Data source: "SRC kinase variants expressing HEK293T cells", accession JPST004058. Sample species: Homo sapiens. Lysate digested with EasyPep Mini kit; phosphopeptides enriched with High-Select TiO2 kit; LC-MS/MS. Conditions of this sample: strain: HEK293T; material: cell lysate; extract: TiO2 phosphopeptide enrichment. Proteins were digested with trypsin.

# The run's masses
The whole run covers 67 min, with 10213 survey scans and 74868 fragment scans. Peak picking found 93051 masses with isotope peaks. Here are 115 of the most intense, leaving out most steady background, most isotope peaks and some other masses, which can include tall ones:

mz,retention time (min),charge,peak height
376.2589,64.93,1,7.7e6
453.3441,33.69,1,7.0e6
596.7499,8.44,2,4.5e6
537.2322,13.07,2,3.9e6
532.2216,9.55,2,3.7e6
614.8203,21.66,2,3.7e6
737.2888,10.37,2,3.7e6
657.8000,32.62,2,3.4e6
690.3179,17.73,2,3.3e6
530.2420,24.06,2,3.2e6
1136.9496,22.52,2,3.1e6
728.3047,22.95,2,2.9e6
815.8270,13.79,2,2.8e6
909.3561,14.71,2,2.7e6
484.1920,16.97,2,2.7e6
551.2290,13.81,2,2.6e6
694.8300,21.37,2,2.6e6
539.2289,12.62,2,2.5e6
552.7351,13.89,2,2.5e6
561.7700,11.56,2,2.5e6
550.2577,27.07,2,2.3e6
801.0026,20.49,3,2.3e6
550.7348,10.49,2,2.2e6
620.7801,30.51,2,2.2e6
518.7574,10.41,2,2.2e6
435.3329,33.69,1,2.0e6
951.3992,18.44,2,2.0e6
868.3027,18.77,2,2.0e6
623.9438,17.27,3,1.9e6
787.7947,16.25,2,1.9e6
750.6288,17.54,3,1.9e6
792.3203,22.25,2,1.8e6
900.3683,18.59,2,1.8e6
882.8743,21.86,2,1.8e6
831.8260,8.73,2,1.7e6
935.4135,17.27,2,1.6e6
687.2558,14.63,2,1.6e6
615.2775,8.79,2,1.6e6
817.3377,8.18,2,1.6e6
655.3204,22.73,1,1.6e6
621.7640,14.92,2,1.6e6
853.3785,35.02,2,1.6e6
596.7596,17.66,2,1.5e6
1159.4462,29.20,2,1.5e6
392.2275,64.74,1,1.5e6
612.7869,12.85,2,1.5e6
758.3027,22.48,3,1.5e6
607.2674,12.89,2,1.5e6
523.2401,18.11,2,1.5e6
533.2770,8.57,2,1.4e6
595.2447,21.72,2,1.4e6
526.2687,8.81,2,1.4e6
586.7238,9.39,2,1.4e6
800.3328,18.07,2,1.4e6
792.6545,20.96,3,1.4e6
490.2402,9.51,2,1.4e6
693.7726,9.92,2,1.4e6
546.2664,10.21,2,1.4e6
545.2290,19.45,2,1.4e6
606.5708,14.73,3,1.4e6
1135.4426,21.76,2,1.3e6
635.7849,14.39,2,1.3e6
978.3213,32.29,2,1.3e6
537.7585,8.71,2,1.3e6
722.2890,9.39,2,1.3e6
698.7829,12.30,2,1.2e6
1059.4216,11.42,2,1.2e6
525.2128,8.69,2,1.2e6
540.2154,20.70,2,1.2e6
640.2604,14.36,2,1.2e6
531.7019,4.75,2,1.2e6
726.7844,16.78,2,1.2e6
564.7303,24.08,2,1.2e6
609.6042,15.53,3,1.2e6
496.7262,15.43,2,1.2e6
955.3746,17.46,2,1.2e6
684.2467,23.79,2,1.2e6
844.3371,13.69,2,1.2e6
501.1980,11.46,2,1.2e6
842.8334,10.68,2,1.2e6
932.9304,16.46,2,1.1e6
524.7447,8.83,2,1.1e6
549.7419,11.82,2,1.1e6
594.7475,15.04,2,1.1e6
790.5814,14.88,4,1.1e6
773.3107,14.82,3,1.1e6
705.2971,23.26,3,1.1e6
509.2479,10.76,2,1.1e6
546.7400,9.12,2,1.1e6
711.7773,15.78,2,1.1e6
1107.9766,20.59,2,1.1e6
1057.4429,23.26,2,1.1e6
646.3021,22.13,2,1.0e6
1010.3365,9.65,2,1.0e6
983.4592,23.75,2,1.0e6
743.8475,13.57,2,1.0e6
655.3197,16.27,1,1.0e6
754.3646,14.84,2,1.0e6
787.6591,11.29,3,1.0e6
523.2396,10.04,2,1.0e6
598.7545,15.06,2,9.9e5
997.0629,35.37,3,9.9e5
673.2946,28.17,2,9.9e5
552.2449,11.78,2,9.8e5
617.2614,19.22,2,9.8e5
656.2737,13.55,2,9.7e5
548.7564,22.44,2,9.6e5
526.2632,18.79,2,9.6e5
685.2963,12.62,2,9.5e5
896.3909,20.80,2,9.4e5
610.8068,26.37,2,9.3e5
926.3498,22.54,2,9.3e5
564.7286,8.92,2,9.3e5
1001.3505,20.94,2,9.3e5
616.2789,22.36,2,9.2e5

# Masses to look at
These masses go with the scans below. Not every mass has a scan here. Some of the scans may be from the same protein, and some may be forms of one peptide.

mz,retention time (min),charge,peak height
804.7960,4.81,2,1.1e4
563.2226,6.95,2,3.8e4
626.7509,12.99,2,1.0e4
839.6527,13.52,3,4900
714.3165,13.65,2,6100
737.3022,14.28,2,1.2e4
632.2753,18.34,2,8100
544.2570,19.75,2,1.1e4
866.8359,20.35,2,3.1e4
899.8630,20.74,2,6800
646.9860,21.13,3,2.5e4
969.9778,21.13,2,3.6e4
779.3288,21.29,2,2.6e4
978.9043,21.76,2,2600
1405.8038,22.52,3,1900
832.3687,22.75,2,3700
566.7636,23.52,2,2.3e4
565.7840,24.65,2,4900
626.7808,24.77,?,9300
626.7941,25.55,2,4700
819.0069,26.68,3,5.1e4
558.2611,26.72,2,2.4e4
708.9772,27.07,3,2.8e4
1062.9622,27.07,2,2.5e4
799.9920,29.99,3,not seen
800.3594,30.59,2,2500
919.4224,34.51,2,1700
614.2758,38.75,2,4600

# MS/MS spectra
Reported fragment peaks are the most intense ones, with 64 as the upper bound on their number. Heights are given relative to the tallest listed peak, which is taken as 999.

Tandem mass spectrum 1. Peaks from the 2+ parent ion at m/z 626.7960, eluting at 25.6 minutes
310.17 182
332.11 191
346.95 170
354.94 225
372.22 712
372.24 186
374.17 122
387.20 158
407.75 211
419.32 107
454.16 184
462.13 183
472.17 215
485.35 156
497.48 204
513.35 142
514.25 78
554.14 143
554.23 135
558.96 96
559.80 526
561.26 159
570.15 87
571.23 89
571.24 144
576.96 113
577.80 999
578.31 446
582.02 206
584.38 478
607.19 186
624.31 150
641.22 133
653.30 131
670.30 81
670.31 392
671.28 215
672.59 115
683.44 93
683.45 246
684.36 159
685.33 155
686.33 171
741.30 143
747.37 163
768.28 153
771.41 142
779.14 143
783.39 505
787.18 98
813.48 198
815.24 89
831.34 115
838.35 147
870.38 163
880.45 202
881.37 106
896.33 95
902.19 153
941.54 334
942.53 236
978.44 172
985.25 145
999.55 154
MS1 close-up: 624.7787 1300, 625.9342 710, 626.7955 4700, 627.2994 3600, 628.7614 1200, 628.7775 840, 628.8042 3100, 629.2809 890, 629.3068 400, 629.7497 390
Top hit: S[+79.9663]SGEEVVIPQK
Estimated confidence: more likely than not, 80%
Other possibilities: SS[+79.9663]GEEVVIPQK [less likely, 20%]
The fragments leave the site open.
Peaks accounted for, assuming the first: {"y3": 372.22, "b5-H3PO4": 472.17, "b5": 570.15, "b6-H3PO4": 571.23, "precursor-H3PO4++": 577.80, "y5": 584.38, "b7-H3PO4": 670.30, "y6": 683.45, "b7": 768.28, "b8-H3PO4": 783.39, "b9-H3PO4": 880.45, "b8": 881.37, "y8": 941.54}

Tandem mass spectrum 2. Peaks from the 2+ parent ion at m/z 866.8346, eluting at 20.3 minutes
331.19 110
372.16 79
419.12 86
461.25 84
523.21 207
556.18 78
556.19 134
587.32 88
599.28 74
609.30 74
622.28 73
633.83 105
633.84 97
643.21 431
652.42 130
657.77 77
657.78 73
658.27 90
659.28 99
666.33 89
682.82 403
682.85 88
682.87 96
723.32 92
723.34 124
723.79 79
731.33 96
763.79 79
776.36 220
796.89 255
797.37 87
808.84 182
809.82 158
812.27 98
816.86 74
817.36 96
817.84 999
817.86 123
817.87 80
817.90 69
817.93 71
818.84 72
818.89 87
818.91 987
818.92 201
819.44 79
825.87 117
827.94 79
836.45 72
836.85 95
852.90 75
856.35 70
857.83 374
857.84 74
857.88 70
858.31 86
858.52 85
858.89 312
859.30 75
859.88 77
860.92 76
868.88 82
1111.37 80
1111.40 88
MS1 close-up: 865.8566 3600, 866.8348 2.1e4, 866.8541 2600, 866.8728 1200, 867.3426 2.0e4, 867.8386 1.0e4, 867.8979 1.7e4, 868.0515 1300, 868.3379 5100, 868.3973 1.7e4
Top hit: DGDMHSS[+79.9663]SLTVEC[+57.0215]SK
Estimated confidence: about even, 45%
Other possibilities: DGDMHSSS[+79.9663]LTVEC[+57.0215]SK [less likely, 30%]; DGDMHS[+79.9663]SSLTVEC[+57.0215]SK [less likely, 10%]
The fragments leave the site open.
Peaks accounted for, assuming the first: {"b4": 419.12, "y4": 523.21, "b5": 556.18, "b10++": 556.19, "y5": 622.28, "b6": 643.21, "y11++": 657.78, "y6": 723.34, "precursor-H3PO4++": 817.84, "precursor-H2O++": 857.83, "precursor-NH3++": 858.31, "b10": 1111.37}

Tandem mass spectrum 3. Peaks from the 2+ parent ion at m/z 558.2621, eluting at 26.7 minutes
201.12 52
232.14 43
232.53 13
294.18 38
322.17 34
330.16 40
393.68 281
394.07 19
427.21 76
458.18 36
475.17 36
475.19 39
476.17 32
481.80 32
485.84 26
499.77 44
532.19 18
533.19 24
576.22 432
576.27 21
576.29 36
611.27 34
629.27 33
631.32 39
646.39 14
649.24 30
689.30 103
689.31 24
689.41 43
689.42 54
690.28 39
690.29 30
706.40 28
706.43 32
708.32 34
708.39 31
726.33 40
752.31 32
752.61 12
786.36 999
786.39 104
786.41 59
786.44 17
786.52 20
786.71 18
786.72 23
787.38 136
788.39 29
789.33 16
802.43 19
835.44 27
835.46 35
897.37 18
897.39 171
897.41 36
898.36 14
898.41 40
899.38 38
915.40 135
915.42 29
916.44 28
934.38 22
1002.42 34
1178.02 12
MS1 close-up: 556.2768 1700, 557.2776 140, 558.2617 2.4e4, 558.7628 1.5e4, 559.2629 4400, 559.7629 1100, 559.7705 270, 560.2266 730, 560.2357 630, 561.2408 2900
Top hit: SIEPLTY[+79.9663]GR
Estimated confidence: almost certain, 99%
Peaks accounted for: {"b2": 201.12, "b3": 330.16, "y6++": 393.68, "y3": 475.17, "y4": 576.22, "y5": 689.30, "y6": 786.36, "y7-H2O": 897.39, "y7-NH3": 898.36, "y7": 915.40}

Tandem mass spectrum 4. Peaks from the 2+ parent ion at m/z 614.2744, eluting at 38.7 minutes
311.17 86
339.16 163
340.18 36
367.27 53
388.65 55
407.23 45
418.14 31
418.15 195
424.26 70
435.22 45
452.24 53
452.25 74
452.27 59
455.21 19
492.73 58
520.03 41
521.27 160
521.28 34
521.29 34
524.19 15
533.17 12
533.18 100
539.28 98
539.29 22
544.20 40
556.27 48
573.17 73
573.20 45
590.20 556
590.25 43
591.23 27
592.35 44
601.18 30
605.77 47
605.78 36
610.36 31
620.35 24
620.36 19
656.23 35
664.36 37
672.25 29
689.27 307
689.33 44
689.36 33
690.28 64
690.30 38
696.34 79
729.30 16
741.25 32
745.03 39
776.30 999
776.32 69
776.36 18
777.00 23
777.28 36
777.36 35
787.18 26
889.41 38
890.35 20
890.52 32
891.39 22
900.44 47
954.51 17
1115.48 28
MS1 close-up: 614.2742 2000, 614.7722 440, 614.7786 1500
Top hit: [-17.0265]-QNLLSVGDY[+79.9663]R
Estimated confidence: almost certain, 99%
Peaks accounted for: {"a3": 311.17, "b3": 339.16, "y6++": 388.65, "y2": 418.15, "a4": 424.26, "b4-NH3": 435.22, "b4": 452.25, "y8-H2O++": 492.73, "b5-H2O": 521.27, "y3": 533.17, "b5": 539.28, "y4-NH3": 573.17, "y4": 590.20, "precursor-NH3++": 605.77, "b6-H2O": 620.35, "y5-NH3": 672.25, "y5": 689.27, "y6": 776.30}

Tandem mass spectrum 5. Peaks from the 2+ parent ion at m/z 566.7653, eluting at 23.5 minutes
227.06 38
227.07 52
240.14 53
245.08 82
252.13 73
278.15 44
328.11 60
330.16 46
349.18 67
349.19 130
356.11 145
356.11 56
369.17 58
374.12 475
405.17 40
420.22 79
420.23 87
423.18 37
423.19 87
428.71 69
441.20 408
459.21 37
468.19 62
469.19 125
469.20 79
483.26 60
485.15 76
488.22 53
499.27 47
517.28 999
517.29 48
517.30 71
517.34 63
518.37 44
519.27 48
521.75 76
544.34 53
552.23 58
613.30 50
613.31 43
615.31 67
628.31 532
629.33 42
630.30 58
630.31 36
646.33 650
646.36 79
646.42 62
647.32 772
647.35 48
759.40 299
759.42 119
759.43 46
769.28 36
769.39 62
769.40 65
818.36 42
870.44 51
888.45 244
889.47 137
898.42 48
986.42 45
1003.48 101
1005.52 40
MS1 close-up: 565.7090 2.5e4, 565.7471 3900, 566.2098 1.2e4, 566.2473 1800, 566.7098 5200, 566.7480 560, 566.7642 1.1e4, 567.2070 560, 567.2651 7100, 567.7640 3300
Top hit: EDEIEPAAMK
Estimated confidence: almost certain, 99%
Peaks accounted for: {"b2-H2O": 227.07, "b2": 245.08, "y2": 278.15, "y3": 349.19, "b3-H2O": 356.11, "internal EPAA": 369.17, "b3": 374.12, "y4": 420.23, "b4-H2O": 469.19, "y5": 517.28, "y6-H2O": 628.31, "y6": 646.33, "y7": 759.40, "y8-H2O": 870.44, "y8": 888.45, "b9": 986.42, "y9": 1003.48}

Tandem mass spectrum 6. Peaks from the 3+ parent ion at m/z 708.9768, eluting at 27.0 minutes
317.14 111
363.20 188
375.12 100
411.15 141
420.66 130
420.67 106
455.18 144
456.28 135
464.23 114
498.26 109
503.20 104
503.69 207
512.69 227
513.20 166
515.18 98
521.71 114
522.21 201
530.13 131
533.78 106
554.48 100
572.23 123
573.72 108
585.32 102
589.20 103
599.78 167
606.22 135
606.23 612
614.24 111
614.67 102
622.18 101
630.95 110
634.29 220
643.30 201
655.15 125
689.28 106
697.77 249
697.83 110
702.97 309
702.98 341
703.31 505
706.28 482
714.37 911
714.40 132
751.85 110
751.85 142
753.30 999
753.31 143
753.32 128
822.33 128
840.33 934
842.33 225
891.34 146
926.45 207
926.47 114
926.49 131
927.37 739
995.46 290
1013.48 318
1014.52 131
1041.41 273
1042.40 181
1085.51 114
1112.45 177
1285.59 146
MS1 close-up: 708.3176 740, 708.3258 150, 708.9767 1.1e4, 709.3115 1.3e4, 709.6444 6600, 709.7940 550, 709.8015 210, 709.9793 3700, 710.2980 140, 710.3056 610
Top hit: KLDVEEPDSANSSFY[+79.9663]STR
Estimated confidence: almost certain, 99%
Peaks accounted for: {"y3": 363.20, "y6++": 420.67, "y7-H2O++": 455.18, "b4": 456.28, "y8-NH3++": 512.69, "internal PDSANS": 572.23, "b5": 585.32, "y4-NH3": 589.20, "b11++": 599.78, "y4": 606.23, "b12-H2O++": 634.29, "b12++": 643.30, "y12-NH3++": 697.77, "precursor-H2O+++": 702.97, "precursor-NH3+++": 703.31, "y12++": 706.28, "b6": 714.37, "b14-NH3++": 751.85, "y5": 753.30, "y6-H2O": 822.33, "y6": 840.33, "b8": 926.45, "y7": 927.37, "b9-H2O": 995.46, "b9": 1013.48, "y8": 1041.41, "y9": 1112.45, "b12": 1285.59}

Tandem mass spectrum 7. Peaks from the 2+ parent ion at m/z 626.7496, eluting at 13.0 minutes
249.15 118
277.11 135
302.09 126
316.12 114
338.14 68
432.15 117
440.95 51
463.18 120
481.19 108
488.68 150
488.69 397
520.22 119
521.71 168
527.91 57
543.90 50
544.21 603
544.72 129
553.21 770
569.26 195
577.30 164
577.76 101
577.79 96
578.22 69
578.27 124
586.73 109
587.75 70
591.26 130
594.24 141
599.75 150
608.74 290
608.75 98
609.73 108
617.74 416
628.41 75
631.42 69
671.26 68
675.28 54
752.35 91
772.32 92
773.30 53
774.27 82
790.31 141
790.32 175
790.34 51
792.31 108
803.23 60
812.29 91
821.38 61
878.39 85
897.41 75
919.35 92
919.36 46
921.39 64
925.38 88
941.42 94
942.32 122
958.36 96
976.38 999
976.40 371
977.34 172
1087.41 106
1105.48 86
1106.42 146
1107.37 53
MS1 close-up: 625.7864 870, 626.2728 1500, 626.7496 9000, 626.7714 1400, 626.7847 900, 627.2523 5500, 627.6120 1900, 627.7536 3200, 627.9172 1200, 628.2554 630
Top hit: FEGEDY[+79.9663]REK
Estimated confidence: almost certain, 99%
Peaks accounted for: {"y4++": 338.14, "b4": 463.18, "y7++": 488.69, "y8-H2O++": 544.21, "y8++": 553.21, "precursor-H3PO4++": 577.76, "b5": 578.22, "precursor-H2O++": 617.74, "y4": 675.28, "y5-NH3": 773.30, "y5": 790.32, "b6-H2O": 803.23, "y6": 919.35, "y7-H2O": 958.36, "y7": 976.38, "b7": 977.34, "y8-H2O": 1087.41}

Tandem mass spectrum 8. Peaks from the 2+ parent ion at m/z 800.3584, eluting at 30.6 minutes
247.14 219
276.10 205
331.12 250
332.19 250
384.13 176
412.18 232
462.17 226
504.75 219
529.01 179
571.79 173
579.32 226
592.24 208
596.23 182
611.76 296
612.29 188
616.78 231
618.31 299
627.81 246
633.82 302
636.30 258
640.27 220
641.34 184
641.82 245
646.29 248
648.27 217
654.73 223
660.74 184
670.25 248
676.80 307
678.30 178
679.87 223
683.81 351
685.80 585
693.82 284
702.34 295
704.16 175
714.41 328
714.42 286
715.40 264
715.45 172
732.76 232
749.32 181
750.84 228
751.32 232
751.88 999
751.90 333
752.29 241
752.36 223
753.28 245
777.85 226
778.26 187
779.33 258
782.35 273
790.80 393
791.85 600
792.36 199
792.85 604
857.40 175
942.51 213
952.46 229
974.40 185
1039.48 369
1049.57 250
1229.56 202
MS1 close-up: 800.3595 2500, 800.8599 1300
Top hit: VMENSSGT[+79.9663]PDILTR
Estimated confidence: highly likely, 90%
Peaks accounted for: {"y11-H3PO4++": 571.79, "y11-H2O++": 611.76, "y12-H3PO4++": 636.30, "b6": 648.27, "y12-NH3++": 676.80, "y6": 714.41, "y13++": 750.84, "precursor-NH3++": 791.85, "y8": 952.46, "y9": 1039.48}

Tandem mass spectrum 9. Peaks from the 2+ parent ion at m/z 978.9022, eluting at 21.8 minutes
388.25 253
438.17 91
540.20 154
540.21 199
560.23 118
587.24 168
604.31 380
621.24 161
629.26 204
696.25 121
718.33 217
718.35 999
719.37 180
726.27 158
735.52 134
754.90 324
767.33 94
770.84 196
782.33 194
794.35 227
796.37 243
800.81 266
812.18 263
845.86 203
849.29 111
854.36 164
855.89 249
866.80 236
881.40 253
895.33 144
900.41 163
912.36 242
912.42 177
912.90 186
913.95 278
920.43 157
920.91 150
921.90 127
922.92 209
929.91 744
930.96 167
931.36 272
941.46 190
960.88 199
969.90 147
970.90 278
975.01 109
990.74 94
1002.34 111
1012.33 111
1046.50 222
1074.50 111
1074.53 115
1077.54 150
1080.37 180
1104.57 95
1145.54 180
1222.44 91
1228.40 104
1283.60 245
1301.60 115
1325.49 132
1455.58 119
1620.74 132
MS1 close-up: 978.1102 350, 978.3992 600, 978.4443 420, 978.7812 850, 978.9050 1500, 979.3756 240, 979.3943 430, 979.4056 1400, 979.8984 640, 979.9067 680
Top hit: YSSGYSS[+79.9663]AEQVNQDVSR
Estimated confidence: less likely, 35%
Other possibilities: YSSGYS[+79.9663]SAEQVNQDVSR [less likely, 25%]; YSS[+79.9663]GYSSAEQVNQDVSR [less likely, 10%]; YS[+79.9663]SGYSSAEQVNQDVSR [less likely, 10%]
The fragments leave the site open.
Peaks accounted for, assuming the first: {"b5-H2O": 540.21, "y5": 604.31, "y6": 718.35, "precursor-H3PO4++": 929.91, "precursor-H2O++": 969.90, "b9": 1012.33, "y9": 1074.53, "y10": 1145.54, "b11-NH3": 1222.44, "y12-H3PO4": 1301.60}

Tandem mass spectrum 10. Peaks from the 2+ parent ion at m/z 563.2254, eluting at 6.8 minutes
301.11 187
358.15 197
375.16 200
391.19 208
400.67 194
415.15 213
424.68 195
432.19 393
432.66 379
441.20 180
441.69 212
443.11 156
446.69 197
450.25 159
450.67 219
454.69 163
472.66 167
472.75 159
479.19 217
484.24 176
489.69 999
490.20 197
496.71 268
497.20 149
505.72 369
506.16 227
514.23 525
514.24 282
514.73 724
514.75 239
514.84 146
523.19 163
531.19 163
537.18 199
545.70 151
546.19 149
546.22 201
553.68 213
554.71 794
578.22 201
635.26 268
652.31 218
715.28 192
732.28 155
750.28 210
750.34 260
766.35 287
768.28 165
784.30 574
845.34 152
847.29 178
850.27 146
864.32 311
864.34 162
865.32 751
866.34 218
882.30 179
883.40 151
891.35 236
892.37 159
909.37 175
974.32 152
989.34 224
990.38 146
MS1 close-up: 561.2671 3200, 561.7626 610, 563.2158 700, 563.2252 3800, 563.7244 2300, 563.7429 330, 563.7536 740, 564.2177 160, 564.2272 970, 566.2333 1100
Top hit: FNNDSHS[+79.9663]PK
Estimated confidence: almost certain, 99%
Peaks accounted for: {"b6++": 358.15, "y7++": 432.66, "y4-H3PO4": 450.25, "y8++": 489.69, "precursor-H3PO4++": 514.23, "y4-NH3": 531.19, "precursor-NH3++": 554.71, "b5": 578.22, "y5": 635.26, "y6-H3PO4": 652.31, "b6": 715.28, "y6-H2O": 732.28, "y6": 750.28, "y7-H3PO4": 766.35, "b7-H3PO4": 784.30, "y7-NH3": 847.29, "y7": 864.32}

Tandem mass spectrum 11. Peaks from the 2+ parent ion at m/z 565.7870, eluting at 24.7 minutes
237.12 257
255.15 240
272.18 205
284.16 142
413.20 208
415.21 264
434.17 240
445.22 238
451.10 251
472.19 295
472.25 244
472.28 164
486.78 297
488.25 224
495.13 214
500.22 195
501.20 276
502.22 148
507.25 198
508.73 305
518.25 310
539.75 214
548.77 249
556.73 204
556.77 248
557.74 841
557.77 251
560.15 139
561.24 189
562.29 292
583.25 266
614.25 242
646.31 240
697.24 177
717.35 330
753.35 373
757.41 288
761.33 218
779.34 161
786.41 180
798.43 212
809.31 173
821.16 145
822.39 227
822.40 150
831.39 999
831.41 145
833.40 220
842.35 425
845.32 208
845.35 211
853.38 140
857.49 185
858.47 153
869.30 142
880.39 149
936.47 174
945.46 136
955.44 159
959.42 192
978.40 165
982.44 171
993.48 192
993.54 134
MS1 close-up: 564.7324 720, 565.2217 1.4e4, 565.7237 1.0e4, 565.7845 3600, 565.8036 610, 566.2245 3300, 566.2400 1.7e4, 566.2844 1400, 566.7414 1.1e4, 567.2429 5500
Top hit: WINATDPSAR
Estimated confidence: highly likely, 90%
Peaks accounted for: {"a2": 272.18, "precursor-H2O++": 556.77, "y6": 646.31, "y7": 717.35, "y8": 831.39}

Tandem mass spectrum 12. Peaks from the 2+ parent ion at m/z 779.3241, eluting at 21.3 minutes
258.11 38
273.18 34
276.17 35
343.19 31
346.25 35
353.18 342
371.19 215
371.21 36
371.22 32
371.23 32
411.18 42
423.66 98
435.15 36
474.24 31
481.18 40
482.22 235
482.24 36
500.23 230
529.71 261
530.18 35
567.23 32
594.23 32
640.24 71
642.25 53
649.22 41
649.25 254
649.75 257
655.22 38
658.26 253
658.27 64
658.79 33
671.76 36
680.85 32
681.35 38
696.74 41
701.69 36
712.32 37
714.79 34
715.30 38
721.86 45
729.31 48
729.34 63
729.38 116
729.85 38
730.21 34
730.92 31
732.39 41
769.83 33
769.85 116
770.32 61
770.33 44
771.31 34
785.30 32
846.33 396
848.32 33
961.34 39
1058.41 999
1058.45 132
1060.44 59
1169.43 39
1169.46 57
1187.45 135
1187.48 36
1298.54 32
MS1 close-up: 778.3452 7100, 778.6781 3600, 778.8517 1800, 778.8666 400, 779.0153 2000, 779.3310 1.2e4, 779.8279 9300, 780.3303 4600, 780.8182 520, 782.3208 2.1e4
Top hit: EIQEPDPTY[+79.9663]EEK
Estimated confidence: almost certain, 99%
Peaks accounted for: {"b3-H2O": 353.18, "b3": 371.19, "y6++": 423.66, "y7++": 481.18, "b4-H2O": 482.22, "b4": 500.23, "y8++": 529.71, "y9++": 594.23, "y10-H2O++": 649.25, "y10-NH3++": 649.75, "y10++": 658.26, "b6": 712.32, "y11++": 714.79, "precursor-H2O++": 770.32, "y6": 846.33, "y7": 961.34, "y8": 1058.41, "y9-H2O": 1169.43, "y9": 1187.45}

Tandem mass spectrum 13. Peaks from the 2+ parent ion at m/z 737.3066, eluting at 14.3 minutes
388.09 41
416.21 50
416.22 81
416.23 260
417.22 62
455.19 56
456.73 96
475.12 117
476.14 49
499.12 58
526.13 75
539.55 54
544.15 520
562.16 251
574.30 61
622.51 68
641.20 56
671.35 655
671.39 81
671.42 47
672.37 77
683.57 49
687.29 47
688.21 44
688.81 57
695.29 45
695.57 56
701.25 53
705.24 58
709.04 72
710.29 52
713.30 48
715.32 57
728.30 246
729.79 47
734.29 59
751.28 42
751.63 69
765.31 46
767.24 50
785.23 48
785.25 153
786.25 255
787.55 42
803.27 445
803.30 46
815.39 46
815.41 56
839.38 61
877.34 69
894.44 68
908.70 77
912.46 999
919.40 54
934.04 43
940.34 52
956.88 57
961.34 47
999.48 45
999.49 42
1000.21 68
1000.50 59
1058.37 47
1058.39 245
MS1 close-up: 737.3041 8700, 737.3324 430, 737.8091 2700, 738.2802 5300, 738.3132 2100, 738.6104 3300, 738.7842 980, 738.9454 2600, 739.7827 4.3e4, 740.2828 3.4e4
Top hit: SGY[+79.9663]SSPGSPGTPGSR
Estimated confidence: almost certain, 99%
Peaks accounted for: {"b3": 388.09, "y4": 416.22, "y10++": 456.73, "b4": 475.12, "b5-H2O": 544.15, "b5": 562.16, "y6": 574.30, "b6-H2O": 641.20, "y7": 671.35, "precursor-H2O++": 728.30, "b8-H2O": 785.25, "b8": 803.27, "y9": 815.41, "y10-H2O": 894.44, "y10": 912.46, "y11": 999.48, "b11": 1058.39}

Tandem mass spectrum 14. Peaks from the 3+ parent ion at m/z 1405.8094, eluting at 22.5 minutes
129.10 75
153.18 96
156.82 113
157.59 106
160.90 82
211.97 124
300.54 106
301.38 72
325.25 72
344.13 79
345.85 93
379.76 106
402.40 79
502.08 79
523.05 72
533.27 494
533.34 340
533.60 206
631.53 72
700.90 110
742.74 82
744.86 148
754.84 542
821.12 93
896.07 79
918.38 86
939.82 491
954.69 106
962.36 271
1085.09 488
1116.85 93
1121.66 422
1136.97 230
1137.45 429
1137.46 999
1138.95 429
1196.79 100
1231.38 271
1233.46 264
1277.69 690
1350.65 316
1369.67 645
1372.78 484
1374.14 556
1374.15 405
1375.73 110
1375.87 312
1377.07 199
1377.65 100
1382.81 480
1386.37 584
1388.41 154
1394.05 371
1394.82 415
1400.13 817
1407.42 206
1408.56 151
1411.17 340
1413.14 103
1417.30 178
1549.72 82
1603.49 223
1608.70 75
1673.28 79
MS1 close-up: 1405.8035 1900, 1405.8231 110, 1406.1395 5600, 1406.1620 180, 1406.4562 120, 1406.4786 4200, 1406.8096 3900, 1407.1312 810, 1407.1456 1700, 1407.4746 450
Top hit: KEDSDEEEDDDS[+79.9663]EEDEEDDEDEDEDEDEIEPAAM[+15.9949]K
Estimated confidence: about even, 45%
Other possibilities: KEDS[+79.9663]DEEEDDDSEEDEEDDEDEDEDEDEIEPAAM[+15.9949]K [less likely, 15%]
The fragments leave the site open.
Peaks accounted for, assuming the first: {"y1-H2O": 129.10, "b6-NH3++": 344.13, "y5": 533.27, "b16-H3PO4++": 939.82, "b8": 962.36, "y21-H2O++": 1233.46, "precursor-NH3+++": 1400.13, "b13": 1603.49}

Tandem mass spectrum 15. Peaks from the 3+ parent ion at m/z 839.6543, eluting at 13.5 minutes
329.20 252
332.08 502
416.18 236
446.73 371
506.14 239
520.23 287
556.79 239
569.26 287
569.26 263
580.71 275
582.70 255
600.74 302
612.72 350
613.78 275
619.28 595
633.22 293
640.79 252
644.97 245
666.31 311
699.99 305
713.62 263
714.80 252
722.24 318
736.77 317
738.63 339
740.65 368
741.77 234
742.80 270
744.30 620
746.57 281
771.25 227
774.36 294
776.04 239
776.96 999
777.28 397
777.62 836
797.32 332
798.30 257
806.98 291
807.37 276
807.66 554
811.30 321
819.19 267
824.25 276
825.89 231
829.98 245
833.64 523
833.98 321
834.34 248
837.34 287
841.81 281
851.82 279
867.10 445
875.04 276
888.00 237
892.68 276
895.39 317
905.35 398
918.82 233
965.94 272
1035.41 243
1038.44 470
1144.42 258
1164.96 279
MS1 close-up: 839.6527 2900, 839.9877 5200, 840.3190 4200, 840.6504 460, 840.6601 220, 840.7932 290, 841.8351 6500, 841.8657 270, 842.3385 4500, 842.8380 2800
Top hit: S[+79.9663]TPESGDS[+79.9663]DKESVGSSSTSNEGGR
Estimated confidence: less likely, 5%
Other possibilities: ST[+79.9663]PESGDS[+79.9663]DKESVGSSSTSNEGGR [less likely, 5%]; S[+79.9663]TPESGDSDKES[+79.9663]VGSSSTSNEGGR [less likely, 5%]; ST[+79.9663]PESGDSDKES[+79.9663]VGSSSTSNEGGR [less likely, 5%]
The fragments leave the site open.
Peaks accounted for, assuming the first: {"y12++": 569.26, "y6": 619.28, "precursor-H3PO4+++": 806.98, "y8": 807.37, "precursor-H2O+++": 833.64, "precursor-NH3+++": 833.98, "y11": 1038.44}

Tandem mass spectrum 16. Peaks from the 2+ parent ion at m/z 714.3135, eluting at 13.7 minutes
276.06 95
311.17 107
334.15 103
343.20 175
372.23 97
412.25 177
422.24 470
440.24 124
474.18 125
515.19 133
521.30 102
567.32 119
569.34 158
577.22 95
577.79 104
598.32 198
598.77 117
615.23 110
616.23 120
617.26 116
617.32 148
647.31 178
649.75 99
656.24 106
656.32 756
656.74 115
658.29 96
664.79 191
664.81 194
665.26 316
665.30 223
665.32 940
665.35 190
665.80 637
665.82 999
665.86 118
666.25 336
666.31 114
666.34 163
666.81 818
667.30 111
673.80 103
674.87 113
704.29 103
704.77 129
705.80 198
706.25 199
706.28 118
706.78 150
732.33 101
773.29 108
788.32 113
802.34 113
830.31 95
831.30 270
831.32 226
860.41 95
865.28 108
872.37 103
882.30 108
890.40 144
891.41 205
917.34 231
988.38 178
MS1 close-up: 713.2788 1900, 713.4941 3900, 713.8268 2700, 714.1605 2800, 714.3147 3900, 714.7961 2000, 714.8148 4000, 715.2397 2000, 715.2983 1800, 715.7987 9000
Top hit: PAASIASGGSNS[+79.9663]SNK
Estimated confidence: about even, 40%
Other possibilities: PAASIASGGSNSS[+79.9663]NK [less likely, 35%]; PAASIASGGS[+79.9663]NSSNK [less likely, 15%]
The fragments leave the site open.
Peaks accounted for, assuming the first: {"b5-H2O": 422.24, "y4": 515.19, "b7": 598.32, "precursor-H3PO4++": 665.32, "precursor-H3PO4++ 13C": 665.82, "precursor-NH3++": 705.80, "y8-H3PO4": 732.33, "y7": 773.29, "y8": 830.31, "y10-H3PO4": 890.40, "y9": 917.34, "y10": 988.38}

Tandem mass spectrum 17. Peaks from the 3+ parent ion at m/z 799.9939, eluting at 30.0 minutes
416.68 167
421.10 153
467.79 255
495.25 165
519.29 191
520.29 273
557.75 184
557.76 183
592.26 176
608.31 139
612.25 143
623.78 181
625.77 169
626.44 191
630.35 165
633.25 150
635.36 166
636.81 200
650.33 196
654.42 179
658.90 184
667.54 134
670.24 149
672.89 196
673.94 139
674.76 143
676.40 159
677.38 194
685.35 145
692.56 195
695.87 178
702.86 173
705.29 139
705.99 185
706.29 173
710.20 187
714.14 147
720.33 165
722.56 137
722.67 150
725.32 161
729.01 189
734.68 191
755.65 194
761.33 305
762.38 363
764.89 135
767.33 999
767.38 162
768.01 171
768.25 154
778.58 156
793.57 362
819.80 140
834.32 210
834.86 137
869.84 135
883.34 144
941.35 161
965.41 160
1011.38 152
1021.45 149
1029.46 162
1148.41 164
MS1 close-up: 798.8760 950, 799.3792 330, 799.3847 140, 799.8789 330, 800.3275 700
Top hit: QDKPM[+15.9949]DTS[+79.9663]VLS[+79.9663]EEGGEPFQK
Estimated confidence: more likely than not, 65%
Other possibilities: QDKPM[+15.9949]DT[+79.9663]SVLS[+79.9663]EEGGEPFQK [less likely, 15%]; QDKPM[+15.9949]DT[+79.9663]S[+79.9663]VLSEEGGEPFQK [less likely, 10%]
The fragments leave the site open.
Peaks accounted for, assuming the first: {"b7++": 416.68, "y4": 519.29, "b12-H3PO4++": 705.29, "y7": 762.38, "precursor-H3PO4+++": 767.33, "y14++": 834.32, "y15-NH3++": 883.34}

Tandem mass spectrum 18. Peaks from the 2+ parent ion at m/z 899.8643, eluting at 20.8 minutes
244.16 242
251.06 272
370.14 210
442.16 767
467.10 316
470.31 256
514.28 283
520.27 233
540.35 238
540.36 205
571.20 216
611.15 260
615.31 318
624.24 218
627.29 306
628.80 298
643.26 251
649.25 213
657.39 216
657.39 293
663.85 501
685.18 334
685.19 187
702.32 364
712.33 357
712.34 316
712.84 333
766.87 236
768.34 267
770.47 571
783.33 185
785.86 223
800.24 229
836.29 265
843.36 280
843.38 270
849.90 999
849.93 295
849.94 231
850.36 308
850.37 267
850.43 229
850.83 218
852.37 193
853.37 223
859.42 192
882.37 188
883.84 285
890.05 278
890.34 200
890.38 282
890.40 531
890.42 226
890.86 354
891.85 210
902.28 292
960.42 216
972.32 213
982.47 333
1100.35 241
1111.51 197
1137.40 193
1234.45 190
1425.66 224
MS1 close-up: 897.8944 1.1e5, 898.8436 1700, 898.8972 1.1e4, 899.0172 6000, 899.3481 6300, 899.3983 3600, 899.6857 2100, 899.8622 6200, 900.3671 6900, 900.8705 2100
Top hit: QGSDAY[+79.9663]DAQTYDVASK
Estimated confidence: about even, 40%
Other possibilities: QGSDAYDAQT[+79.9663]YDVASK [less likely, 10%]
The fragments leave the site open.
Peaks accounted for, assuming the first: {"b5-NH3": 442.16, "b6-NH3": 685.18, "precursor-H2O++": 890.86, "y9": 982.47, "b10-NH3": 1100.35}

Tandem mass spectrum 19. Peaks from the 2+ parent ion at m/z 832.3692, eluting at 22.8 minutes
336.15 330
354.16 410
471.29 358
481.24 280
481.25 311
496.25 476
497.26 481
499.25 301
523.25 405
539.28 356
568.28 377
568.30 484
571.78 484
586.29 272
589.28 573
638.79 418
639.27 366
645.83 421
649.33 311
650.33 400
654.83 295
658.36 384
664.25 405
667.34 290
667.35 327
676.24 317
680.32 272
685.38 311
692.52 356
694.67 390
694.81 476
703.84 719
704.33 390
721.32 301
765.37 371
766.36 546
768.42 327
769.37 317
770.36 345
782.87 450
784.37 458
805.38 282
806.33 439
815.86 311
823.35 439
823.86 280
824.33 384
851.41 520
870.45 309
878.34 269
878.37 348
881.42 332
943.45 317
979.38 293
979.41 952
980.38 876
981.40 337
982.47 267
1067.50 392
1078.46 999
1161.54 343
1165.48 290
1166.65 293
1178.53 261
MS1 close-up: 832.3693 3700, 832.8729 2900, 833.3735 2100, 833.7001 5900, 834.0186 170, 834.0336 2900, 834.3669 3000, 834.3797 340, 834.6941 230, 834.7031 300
Top hit: EQLQSVTTNS[+79.9663]GYTR
Estimated confidence: about even, 55%
Other possibilities: EQLQSVTT[+79.9663]NSGYTR [less likely, 30%]
The fragments leave the site open.
Peaks accounted for, assuming the first: {"b3-NH3": 354.16, "b4-H2O": 481.24, "y4": 496.25, "b4": 499.25, "b5-H2O": 568.28, "b5": 586.29, "y12-H3PO4++": 654.83, "b6-H2O": 667.34, "y12-H2O++": 694.81, "b7-NH3": 769.37, "precursor-NH3++": 823.86, "y7": 878.34, "y8-H3PO4": 881.42, "y8": 979.38, "y10-H3PO4": 1067.50, "y9": 1078.46, "y10": 1165.48}

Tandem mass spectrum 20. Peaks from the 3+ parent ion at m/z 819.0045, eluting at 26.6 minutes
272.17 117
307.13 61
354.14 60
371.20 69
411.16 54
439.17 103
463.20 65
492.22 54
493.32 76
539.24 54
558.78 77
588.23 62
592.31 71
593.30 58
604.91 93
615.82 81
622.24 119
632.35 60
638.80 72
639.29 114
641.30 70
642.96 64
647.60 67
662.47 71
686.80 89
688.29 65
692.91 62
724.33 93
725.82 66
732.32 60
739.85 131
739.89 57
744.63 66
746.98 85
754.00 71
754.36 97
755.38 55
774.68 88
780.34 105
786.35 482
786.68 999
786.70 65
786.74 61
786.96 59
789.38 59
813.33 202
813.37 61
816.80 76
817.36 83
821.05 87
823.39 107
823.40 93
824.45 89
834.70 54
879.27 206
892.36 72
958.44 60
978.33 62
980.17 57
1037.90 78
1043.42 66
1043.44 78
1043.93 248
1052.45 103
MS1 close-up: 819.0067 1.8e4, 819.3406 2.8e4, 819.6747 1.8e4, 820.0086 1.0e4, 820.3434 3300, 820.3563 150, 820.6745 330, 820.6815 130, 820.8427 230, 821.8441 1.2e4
Top hit: TDHGAEIVYKS[+79.9663]PVVS[+79.9663]GDTS[+79.9663]PR
Estimated confidence: less likely, 35%
Other possibilities: TDHGAEIVYKS[+79.9663]PVVSGDT[+79.9663]S[+79.9663]PR [less likely, 20%]
The fragments leave the site open.
Peaks accounted for, assuming the first: {"y2": 272.17, "b3": 354.14, "b4": 411.16, "y3": 439.17, "y11-H3PO4++": 622.24, "b7": 724.33, "b14-H3PO4++": 739.89, "precursor-H3PO4+++": 786.35, "precursor-H3PO4+++ 13C": 786.68, "precursor-NH3+++": 813.33, "y13++": 816.80, "y14-H3PO4++": 817.36, "b8": 823.39, "y7": 879.27, "b16-NH3++": 892.36, "y8": 978.33, "b19-H3PO4++": 1043.44}

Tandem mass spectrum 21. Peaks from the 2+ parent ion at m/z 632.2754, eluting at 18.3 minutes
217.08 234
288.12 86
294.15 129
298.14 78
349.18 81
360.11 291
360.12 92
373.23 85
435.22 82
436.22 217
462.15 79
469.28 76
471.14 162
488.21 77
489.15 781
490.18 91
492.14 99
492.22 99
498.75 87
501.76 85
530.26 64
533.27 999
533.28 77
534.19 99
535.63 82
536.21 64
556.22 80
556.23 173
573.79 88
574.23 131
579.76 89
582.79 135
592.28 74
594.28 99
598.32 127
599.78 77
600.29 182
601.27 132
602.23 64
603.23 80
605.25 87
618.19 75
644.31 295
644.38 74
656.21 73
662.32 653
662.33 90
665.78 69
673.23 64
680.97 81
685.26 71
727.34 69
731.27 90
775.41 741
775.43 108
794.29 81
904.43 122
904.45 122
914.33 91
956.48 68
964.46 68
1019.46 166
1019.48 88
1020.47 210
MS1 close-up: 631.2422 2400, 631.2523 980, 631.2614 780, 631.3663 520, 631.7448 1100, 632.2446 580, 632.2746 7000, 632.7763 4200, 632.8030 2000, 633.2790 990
Top hit: DEDEIEPAAM[+15.9949]K
Estimated confidence: almost certain, 99%
Peaks accounted for: {"y2": 294.15, "b3": 360.11, "y4": 436.22, "y5-CH4SO": 469.28, "b4-H2O": 471.14, "b4": 489.15, "y5": 533.27, "a5": 574.23, "y6-CH4SO": 598.32, "b5": 602.23, "y6-H2O": 644.31, "y6": 662.32, "b6": 731.27, "y7": 775.41, "y8": 904.45, "y9": 1019.48}

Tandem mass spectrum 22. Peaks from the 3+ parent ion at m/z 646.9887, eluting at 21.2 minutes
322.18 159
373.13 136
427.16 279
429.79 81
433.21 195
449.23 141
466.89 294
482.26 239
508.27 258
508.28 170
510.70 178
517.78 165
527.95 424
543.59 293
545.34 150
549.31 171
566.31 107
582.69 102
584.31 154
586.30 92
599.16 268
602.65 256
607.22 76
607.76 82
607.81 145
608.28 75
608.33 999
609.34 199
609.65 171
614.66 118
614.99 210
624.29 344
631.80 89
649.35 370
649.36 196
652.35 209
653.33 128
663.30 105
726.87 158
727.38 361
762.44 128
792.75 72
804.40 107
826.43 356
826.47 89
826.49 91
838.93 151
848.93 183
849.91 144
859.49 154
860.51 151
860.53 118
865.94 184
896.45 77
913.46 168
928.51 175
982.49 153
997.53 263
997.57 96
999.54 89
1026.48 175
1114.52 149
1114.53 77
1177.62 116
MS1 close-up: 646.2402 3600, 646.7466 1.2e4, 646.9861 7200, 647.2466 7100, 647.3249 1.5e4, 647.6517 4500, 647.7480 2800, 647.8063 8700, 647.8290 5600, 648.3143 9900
Top hit: LEKPETQSS[+79.9663]PITVQSSK
Estimated confidence: highly likely, 90%
Peaks accounted for: {"y4": 449.23, "y10-H3PO4++": 508.28, "y6": 649.35, "y12-NH3++": 663.30, "y7": 762.44, "b7": 826.43, "y8": 859.49, "b8": 913.46, "y9-H3PO4": 928.51, "b9-H3PO4": 982.49, "y9": 1026.48}

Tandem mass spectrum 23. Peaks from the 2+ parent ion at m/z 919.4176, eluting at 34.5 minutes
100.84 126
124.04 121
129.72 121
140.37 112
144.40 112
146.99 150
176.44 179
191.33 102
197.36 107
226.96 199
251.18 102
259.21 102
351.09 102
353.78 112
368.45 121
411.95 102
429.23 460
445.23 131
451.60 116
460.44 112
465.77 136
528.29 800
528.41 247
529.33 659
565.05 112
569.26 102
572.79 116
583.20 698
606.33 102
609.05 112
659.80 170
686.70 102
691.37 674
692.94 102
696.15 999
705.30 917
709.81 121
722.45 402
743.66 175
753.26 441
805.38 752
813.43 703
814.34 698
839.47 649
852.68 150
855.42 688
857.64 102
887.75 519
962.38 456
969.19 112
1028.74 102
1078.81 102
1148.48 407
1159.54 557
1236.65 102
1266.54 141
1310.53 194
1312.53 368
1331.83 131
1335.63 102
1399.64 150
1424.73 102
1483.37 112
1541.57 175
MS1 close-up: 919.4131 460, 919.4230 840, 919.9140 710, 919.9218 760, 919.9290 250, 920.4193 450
Top hit: VITDVYY[+79.9663]VDGTEVER
Estimated confidence: about even, 45%
Other possibilities: VITDVY[+79.9663]YVDGTEVER [about even, 45%]
The fragments leave the site open.
Peaks accounted for, assuming the first: {"b4": 429.23, "b6": 691.37, "y11++": 705.30, "y7": 805.38, "b9": 1148.48, "y10": 1310.53}

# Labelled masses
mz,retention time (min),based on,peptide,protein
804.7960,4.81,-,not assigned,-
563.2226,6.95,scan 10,FNNDSHS[+79.9663]PK,ARHGAP12
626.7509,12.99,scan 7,FEGEDY[+79.9663]REK,SMARCA5 (or a close relative)
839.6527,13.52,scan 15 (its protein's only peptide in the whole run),S[+79.9663]TPESGDS[+79.9663]DKESVGSSSTSNEGGR (only a guess),"OTUD7B, if the peptide is right (rests on one peptide)"
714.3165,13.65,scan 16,PAASIASGGSNS[+79.9663]SNK (site uncertain),SMARCA5
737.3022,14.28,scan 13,SGY[+79.9663]SSPGSPGTPGSR,MAPT
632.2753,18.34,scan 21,DEDEIEPAAM[+15.9949]K,NCL
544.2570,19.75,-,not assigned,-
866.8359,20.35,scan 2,DGDMHSS[+79.9663]SLTVEC[+57.0215]SK (site uncertain),TP53BP1
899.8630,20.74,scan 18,QGSDAY[+79.9663]DAQTYDVASK (only a guess),"MDN1, if the peptide is right"
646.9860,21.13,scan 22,LEKPETQSS[+79.9663]PITVQSSK,INTS12
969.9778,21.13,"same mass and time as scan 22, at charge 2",LEKPETQSS[+79.9663]PITVQSSK,INTS12
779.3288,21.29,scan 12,EIQEPDPTY[+79.9663]EEK,SMARCA5
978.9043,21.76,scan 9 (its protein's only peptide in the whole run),YSSGYSS[+79.9663]AEQVNQDVSR (only a guess),"FAM219B, if the peptide is right (rests on one peptide)"
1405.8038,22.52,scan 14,KEDSDEEEDDDS[+79.9663]EEDEEDDEDEDEDEDEIEPAAM[+15.9949]K (only a guess),"NCL, if the peptide is right"
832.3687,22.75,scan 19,EQLQSVTTNS[+79.9663]GYTR (site uncertain),TP53BP1
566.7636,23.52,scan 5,EDEIEPAAMK,NCL
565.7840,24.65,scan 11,WINATDPSAR,ASNS
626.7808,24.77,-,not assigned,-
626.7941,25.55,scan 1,S[+79.9663]SGEEVVIPQK (site uncertain),NCL
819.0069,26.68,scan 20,TDHGAEIVYKS[+79.9663]PVVS[+79.9663]GDTS[+79.9663]PR (only a guess),"MAPT, if the peptide is right"
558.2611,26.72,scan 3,SIEPLTY[+79.9663]GR,ASCC3
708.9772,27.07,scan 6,KLDVEEPDSANSSFY[+79.9663]STR,NUMA1
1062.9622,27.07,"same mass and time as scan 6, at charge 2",KLDVEEPDSANSSFY[+79.9663]STR,NUMA1
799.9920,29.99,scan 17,QDKPM[+15.9949]DTS[+79.9663]VLS[+79.9663]EEGGEPFQK (site uncertain),TP53BP1
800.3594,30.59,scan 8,VMENSSGT[+79.9663]PDILTR,AURKB
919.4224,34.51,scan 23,VITDVYY[+79.9663]VDGTEVER (site uncertain),TP53BP1
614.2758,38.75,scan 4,[-17.0265]-QNLLSVGDY[+79.9663]R,SMARCA5

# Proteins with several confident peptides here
- Scans 1, 5 and 21: 3 peptides of Nucleolin (NCL, P19338). These scans cover residues 41-51 and 166-176 of its 710 residues. Scan 14 may belong here too.
- Scans 2, 17, 19 and 23: 4 peptides of TP53-binding protein 1 (TP53BP1, Q12888). These scans cover residues 193-206, 388-407, 477-491 and 1253-1267 of its 1972 residues.
- Scans 4, 7, 12 and 16: 4 peptides of SWI/SNF-related matrix-associated actin-dependent regulator of chromatin subfamily A member 5 (SMARCA5, O60264). These scans cover residues 20-34, 72-83, 133-142 and 714-722 of its 1052 residues. 1 of the peptides could also come from a close relative.